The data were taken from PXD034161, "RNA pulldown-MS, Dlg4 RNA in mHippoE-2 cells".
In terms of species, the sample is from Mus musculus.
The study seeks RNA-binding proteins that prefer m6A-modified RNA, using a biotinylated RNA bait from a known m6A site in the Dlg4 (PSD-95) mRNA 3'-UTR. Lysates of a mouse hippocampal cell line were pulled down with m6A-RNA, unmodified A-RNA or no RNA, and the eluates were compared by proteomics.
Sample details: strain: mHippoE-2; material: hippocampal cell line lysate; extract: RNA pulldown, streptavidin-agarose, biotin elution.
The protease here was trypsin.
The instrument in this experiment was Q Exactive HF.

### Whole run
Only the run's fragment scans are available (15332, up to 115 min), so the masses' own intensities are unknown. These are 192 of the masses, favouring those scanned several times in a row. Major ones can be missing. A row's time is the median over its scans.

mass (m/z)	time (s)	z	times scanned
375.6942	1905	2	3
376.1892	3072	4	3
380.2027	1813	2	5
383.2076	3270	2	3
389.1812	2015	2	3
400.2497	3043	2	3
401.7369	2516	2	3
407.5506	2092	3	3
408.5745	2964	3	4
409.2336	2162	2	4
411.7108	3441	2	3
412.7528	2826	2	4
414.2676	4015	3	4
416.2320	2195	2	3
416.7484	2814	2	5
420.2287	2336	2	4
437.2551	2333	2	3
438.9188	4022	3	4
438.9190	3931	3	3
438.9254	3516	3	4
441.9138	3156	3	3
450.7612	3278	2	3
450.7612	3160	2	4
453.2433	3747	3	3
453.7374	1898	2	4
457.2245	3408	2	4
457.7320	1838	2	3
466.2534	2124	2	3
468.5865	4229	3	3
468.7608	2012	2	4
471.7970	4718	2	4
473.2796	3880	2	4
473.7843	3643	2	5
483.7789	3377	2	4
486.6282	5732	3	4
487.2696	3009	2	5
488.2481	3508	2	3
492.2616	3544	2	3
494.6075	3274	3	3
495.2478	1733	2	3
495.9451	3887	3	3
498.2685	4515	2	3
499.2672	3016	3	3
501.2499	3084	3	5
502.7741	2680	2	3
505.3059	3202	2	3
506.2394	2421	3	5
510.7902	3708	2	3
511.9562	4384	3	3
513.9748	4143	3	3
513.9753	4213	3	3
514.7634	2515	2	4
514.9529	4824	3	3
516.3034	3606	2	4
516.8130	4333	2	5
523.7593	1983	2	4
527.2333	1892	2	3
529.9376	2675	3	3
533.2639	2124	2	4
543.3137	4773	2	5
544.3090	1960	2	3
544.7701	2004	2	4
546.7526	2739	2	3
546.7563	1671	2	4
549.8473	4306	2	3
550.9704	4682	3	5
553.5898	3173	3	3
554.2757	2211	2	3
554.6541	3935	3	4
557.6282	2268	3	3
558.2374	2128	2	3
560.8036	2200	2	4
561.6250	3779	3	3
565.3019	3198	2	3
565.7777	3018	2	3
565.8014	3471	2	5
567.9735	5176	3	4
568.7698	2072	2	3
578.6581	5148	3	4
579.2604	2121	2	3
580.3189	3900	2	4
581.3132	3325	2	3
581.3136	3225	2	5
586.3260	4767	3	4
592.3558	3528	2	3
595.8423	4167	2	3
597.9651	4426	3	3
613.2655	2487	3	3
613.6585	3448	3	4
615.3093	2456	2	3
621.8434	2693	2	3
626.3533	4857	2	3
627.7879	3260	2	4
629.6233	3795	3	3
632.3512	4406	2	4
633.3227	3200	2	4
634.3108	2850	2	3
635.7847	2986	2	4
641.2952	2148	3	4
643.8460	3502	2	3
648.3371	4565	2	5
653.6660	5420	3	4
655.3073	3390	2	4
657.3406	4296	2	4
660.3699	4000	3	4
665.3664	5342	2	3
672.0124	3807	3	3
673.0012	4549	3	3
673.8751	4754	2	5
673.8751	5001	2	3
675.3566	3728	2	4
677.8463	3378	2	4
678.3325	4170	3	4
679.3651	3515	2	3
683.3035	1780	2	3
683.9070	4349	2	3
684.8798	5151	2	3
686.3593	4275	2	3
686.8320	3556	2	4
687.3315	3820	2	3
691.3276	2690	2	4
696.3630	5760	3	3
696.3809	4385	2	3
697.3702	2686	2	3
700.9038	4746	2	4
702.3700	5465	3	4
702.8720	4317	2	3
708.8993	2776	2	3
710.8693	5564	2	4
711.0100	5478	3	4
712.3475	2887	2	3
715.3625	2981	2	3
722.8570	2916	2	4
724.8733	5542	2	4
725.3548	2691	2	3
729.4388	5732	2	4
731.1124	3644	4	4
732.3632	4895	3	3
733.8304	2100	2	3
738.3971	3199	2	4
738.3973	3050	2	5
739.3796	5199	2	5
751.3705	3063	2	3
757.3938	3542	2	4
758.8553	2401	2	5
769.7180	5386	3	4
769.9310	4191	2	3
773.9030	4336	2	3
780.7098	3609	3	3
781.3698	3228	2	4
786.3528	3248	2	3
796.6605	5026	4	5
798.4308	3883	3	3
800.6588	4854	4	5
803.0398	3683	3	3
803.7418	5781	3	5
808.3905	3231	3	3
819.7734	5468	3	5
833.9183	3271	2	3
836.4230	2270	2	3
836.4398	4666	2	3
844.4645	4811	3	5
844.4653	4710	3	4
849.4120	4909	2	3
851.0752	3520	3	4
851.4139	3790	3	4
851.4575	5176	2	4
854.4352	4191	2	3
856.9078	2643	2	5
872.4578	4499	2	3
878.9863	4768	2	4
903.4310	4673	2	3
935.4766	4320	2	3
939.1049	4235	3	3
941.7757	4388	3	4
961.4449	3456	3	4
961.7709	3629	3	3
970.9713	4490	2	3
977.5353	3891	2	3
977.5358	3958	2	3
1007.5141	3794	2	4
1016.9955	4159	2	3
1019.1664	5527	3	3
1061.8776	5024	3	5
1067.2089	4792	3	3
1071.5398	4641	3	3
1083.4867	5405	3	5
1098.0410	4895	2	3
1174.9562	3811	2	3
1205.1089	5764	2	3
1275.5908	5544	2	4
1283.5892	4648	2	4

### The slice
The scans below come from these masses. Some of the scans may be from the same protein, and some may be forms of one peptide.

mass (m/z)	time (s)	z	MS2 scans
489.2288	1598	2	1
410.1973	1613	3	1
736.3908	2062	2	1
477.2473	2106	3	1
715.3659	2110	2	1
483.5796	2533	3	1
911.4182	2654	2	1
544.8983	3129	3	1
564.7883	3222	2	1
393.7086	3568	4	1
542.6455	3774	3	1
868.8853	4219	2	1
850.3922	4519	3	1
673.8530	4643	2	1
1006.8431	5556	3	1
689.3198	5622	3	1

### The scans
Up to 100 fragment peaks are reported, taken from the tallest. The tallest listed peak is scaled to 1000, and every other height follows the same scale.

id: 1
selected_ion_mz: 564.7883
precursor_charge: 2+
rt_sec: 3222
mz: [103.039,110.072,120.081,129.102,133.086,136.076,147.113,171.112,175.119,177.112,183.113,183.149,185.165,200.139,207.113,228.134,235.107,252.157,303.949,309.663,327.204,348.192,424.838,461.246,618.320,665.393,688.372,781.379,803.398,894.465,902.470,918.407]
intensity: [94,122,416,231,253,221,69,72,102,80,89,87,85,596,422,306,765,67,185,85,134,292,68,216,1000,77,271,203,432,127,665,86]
Matches:
* SFLYPGTSTR (confidence 90%)
Protein: Denticleless protein homolog (Dtl, Q3TLR7)
Identified fragments: y6 618.320, b2 235.107, a2 207.113, imm(F) 120.081, b3 348.192, imm(Y) 136.076, y7 781.379, y8 894.465, y1 175.119, y6++ 309.663
Likely co-fragmented peptide: NLVDNITGQR (2+), giving b2 228.134, b3 327.204, y4 461.246, y6 688.372, y7 803.398, y8 902.470

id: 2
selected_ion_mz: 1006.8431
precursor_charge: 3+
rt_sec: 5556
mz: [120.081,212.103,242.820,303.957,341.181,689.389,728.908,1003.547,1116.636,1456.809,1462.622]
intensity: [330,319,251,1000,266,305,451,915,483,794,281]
Matches:
* GYPNIDPETDPYVTPGSVINSLSINTVR (confidence 60%)
* anything else (confidence 40%)
Protein: Trinucleotide repeat-containing gene 6A protein (Tnrc6a, Q3UHK8), if the peptide is right
Identified fragments: y9 1003.547, y14 1456.809, y10 1116.636, y14++ 728.908, internal PN 212.103, y6 689.389, internal PGSV 341.181

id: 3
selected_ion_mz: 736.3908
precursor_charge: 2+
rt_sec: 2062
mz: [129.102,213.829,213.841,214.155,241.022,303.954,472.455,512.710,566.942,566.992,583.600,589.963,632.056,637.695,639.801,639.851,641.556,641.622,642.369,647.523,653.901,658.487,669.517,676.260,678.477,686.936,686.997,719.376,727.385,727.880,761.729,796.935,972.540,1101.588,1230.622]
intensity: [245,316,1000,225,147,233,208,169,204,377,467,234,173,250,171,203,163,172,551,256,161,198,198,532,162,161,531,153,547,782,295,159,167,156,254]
Matches: no confident match

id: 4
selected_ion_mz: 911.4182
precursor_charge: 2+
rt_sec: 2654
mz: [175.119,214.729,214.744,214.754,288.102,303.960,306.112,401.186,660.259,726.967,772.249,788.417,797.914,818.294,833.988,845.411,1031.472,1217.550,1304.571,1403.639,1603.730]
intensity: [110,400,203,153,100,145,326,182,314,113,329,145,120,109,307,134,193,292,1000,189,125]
Matches:
* AM(+15.99)SLVSGEGEGEQNEIR (confidence 99%)
Protein: Inositol 1,4,5-trisphosphate-gated calcium channel ITPR3 (Itpr3, P70227)
Identified fragments: y12 1304.571, b3 306.112, y11 1217.550, y9 1031.472, y13 1403.639, b4-H2O 401.186, y7 845.411, y1 175.119, b3-H2O 288.102

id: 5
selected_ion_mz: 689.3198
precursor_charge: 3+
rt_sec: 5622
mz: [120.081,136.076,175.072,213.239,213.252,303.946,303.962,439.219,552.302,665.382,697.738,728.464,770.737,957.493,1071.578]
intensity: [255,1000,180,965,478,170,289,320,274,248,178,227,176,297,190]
Matches:
* DSSAM(+15.99)C(+57.02)QSLLYELLYEK (confidence 90%)
Protein: OTU domain-containing protein 4 (Otud4, B2RRE7)
Identified fragments: imm(Y) 136.076, y3 439.219, y7 957.493, y4 552.302, y5 665.382, a2 175.072

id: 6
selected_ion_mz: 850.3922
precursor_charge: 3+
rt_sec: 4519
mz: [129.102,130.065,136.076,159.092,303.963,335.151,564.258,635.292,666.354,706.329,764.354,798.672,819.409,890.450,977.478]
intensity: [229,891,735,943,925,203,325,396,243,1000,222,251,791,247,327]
Matches:
* GELTDPTGSGLDQDWSAIAATQC(+57.02)R (confidence 90%)
Protein: Inositol 1,4,5-trisphosphate-gated calcium channel ITPR3 (Itpr3, P70227)
Identified fragments: y6 706.329, imm(W) 159.092, y7 819.409, y5 635.292, y9 977.478, y4 564.258, y8 890.450, y2 335.151

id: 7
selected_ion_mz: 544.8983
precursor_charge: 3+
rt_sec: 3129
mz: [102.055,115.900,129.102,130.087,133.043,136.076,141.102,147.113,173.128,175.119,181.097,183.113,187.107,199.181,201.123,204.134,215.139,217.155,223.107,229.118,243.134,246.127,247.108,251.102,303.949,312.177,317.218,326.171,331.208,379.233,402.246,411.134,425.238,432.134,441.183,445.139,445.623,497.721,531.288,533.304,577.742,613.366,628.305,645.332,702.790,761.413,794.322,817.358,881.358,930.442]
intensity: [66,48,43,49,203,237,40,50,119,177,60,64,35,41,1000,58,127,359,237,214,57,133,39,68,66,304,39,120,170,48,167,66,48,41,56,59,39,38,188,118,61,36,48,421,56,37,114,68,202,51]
Matches:
* DLSYC(+57.02)LSGM(+15.99)YDHR (confidence 99%)
Protein: Heterogeneous nuclear ribonucleoprotein F (Hnrnpf, Q9Z2X1)
Identified fragments: a2 201.123, y2 312.177, imm(Y) 136.076, b2 229.118, imm(C(cam)) 133.043, y7 881.358, y1 175.119, y6 794.322, y7-CH4SO 817.358, internal SYC(+57.02) 411.134, y9++ 577.742, y11++ 702.790, y7++ 441.183, y8-CH4SO 930.442, y8++ 497.721

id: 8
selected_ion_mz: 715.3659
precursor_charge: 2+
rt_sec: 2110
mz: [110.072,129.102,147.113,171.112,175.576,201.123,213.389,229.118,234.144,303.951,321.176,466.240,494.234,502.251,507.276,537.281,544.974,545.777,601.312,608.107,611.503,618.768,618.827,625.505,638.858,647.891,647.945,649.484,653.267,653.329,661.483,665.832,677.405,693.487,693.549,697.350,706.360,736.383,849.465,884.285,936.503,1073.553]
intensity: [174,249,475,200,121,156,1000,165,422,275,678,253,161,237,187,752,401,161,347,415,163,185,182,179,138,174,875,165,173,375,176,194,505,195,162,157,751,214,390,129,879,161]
Matches:
* VEGAHSLSAASVSSK (confidence 99%)
Protein: OTU domain-containing protein 4 (Otud4, B2RRE7)
Identified fragments: y10 936.503, y11++ 537.281, precursor-H2O++ 706.360, y3 321.176, y1 147.113, y2 234.144, y9 849.465, y13++ 601.312, a5 466.240, y1-H2O 129.102, y8 736.383, y14++ 665.832, y5 507.276, imm(H) 110.072, b2 229.118, b5 494.234, y11 1073.553, a2 201.123

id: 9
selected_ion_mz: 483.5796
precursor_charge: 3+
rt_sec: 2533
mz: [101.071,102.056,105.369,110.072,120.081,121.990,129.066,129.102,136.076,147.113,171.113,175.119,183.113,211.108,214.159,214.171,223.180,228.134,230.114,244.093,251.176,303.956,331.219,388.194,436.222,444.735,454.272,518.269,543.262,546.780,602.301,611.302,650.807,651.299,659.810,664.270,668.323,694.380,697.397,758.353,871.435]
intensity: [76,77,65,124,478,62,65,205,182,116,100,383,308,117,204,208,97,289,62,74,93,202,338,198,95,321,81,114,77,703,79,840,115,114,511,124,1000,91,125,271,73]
Matches:
* LNEGFISQNDRR (confidence 99%)
Protein: Inositol 1,4,5-trisphosphate-gated calcium channel ITPR3 (Itpr3, P70227)
Identified fragments: y11++ 668.323, y10++ 611.302, y9++ 546.780, y11-NH3++ 659.810, imm(F) 120.081, y1 175.119, y2 331.219, y7++ 444.735, b2 228.134, y6-NH3 758.353, y6++ 388.194, b2-NH3 211.108, y8++ 518.269, y7-NH3++ 436.222, y10-H2O++ 602.301, imm(E) 102.056, imm(Q) 101.071, internal NE 244.093, b8-H2O 871.435

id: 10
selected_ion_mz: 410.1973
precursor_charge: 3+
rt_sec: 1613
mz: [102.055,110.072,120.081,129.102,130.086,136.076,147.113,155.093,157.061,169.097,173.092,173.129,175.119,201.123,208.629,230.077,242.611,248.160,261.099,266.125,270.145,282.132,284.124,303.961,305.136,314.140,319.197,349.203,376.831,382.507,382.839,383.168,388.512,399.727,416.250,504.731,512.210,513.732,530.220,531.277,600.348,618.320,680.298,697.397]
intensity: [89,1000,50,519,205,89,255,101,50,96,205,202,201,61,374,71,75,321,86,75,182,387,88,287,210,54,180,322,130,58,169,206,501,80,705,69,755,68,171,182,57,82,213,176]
Matches:
* EDREPADPATK (confidence 99%)
Protein: Inositol 1,4,5-trisphosphate-gated calcium channel ITPR3 (Itpr3, P70227)
Identified fragments: b4-H2O 512.210, y4 416.250, y1-H2O 129.102, y4++ 208.629, y2 248.160, y1 147.113, b6-H2O 680.298, b5-H2O++ 305.136, b3-H2O 383.168, y1-NH3 130.086, internal AT 173.092, internal PAT 270.145, y5 531.277, y3 319.197, b4 530.220, internal PA 169.097, a1 102.055, internal PAD 284.124, b5++ 314.140

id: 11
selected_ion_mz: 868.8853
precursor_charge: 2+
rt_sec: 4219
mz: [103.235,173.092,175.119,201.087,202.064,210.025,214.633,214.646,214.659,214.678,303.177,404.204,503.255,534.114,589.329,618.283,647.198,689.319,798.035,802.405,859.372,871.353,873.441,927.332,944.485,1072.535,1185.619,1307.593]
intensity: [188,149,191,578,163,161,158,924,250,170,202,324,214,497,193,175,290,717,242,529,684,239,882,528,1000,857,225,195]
Matches:
* QC(+57.02)SN(+0.98)LEMAIADAEQR (confidence 75%)
* QC(+57.02)SNLEMAIADAEQR as its M+1 isotope (confidence 5%)
* Q(+0.98)C(+57.02)SNLEMAIADAEQR (confidence 5%)
The extra dalton could be deamidation or an isotope peak.
Protein: Keratin, type II cytoskeletal 74 (Krt74, Q6IFZ9) (or a close relative), a common contaminant
Identified fragments (top candidate): y8 873.441, y6 689.319, y7 802.405, y4 503.255, y2 303.177, y1 175.119, y5 618.283

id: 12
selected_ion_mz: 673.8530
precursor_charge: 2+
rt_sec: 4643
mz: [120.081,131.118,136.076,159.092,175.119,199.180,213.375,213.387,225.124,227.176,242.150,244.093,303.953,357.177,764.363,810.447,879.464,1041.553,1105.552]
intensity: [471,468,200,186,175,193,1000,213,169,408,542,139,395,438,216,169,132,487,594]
Matches:
* LQDIIM(+15.99)ALEER (confidence 90%)
Protein: Inositol 1,4,5-trisphosphate-gated calcium channel ITPR3 (Itpr3, P70227)
Identified fragments: y9 1105.552, b2 242.150, y9-CH4SO 1041.553, b3 357.177, y6 764.363, y1 175.119, b2-NH3 225.124

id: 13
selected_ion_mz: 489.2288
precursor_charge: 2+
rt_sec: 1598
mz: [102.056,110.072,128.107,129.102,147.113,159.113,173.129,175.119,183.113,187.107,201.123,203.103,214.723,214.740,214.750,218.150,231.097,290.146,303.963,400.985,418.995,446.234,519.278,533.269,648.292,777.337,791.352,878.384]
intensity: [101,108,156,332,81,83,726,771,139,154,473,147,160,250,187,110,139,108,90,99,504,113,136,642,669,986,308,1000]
Matches:
* VTEDSGVDR (confidence 99%)
Protein: Latent-transforming growth factor beta-binding protein 1 (Ltbp1, Q8CG19)
Identified fragments: y8 878.384, y7 777.337, y1 175.119, a2 173.129, y6 648.292, y5 533.269, b2 201.123, internal TE-CO 203.103, b2-H2O 183.113, internal TE 231.097, y4 446.234, y2 290.146, imm(E) 102.056

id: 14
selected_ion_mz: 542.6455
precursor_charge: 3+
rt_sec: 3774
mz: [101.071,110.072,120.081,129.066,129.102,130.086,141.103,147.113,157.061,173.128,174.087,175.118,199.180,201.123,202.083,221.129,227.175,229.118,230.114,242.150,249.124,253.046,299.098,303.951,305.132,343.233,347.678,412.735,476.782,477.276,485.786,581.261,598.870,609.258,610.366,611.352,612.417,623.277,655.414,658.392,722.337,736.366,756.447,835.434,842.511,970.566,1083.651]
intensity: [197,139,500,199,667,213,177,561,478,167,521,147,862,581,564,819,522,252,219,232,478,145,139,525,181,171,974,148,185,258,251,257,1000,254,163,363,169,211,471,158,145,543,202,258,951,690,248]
Matches:
* NSDILIQTELRPVK (confidence 99%)
Protein: Inositol 1,4,5-trisphosphate-gated calcium channel ITPR3 (Itpr3, P70227)
Identified fragments: y10++ 598.870, y7 842.511, y8 970.566, y1-H2O 129.102, b2 202.083, y1 147.113, a2 174.087, y11++ 655.414, y8-NH3++ 477.276, y8++ 485.786, y9 1083.651, y1-NH3 130.086, y13++ 756.447, imm(Q) 101.071, y8-H2O++ 476.782, y3 343.233, y5 612.417, b3-H2O 299.098

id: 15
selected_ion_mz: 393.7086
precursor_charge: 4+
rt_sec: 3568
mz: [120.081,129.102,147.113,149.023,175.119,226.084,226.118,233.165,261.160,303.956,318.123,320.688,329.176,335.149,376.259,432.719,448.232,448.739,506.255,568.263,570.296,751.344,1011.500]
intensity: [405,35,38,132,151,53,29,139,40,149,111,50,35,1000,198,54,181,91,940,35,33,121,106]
Matches:
* FLNRHDLDLIC(+57.02)R (confidence 99%)
Protein: Serine/threonine-protein phosphatase PP1-beta catalytic subunit (Ppp1cb, P62141)
Identified fragments: y2 335.149, b8++ 506.255, imm(F) 120.081, y3 448.232, y1 175.119, a2 233.165, y2-NH3 318.123, b8 1011.500, b7++ 448.739, b2 261.160

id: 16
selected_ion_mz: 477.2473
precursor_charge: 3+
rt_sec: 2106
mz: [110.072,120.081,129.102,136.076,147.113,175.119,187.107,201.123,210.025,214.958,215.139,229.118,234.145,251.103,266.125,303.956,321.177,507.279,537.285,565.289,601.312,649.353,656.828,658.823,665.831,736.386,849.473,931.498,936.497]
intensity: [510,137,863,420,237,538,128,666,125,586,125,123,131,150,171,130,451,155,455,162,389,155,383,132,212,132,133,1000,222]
Same neutral mass as scan 8, in a different charge state and at about the same time. Recurring here: scan 8's y3, y5, y8, y9, y10, y11++, y13++ and y14++.
Matches:
* VEGAHSLSAASVSSK (confidence 99%)
Protein: OTU domain-containing protein 4 (Otud4, B2RRE7)
Identified fragments: y1-H2O 129.102, a2 201.123, imm(H) 110.072, y11++ 537.285, y3 321.177, y13++ 601.312, y14-H2O++ 656.828, y1 147.113, y10 936.497, y14++ 665.831, internal GAH 266.125, y7 649.353, y5 507.279, y9 849.473, y8 736.386, y2 234.145, internal SV 187.107, b2 229.118

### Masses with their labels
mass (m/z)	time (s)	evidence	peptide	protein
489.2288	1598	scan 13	VTEDSGVDR	Ltbp1
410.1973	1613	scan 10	EDREPADPATK	Itpr3
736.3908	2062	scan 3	unknown	-
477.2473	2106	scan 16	VEGAHSLSAASVSSK	Otud4
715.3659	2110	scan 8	VEGAHSLSAASVSSK	Otud4
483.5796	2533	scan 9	LNEGFISQNDRR	Itpr3
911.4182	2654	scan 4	AM(+15.99)SLVSGEGEGEQNEIR	Itpr3
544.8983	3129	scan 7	DLSYC(+57.02)LSGM(+15.99)YDHR	Hnrnpf
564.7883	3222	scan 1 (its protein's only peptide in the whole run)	SFLYPGTSTR	Dtl (rests on one peptide)
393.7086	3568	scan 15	FLNRHDLDLIC(+57.02)R	Ppp1cb
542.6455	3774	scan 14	NSDILIQTELRPVK	Itpr3
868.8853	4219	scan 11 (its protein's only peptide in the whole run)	QC(+57.02)SN(+0.98)LEMAIADAEQR (uncertain)	Krt74 (or a close relative), a contaminant (rests on one peptide)
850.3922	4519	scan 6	GELTDPTGSGLDQDWSAIAATQC(+57.02)R	Itpr3
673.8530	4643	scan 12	LQDIIM(+15.99)ALEER	Itpr3
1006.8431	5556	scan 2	GYPNIDPETDPYVTPGSVINSLSINTVR (uncertain)	Tnrc6a, if the peptide is right
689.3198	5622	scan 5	DSSAM(+15.99)C(+57.02)QSLLYELLYEK	Otud4

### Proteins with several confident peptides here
- Scans 4, 6, 9, 10, 12 and 14: 6 peptides of Inositol 1,4,5-trisphosphate-gated calcium channel ITPR3 (Itpr3, P70227). These scans cover residues 459-470, 661-674, 1595-1605, 1704-1727, 1817-1827 and 2606-2622 of its 2670 residues.
- Scans 5, 8 and 16: 2 peptides of OTU domain-containing protein 4 (Otud4, B2RRE7). These scans cover residues 159-175 and 912-926 of its 1107 residues.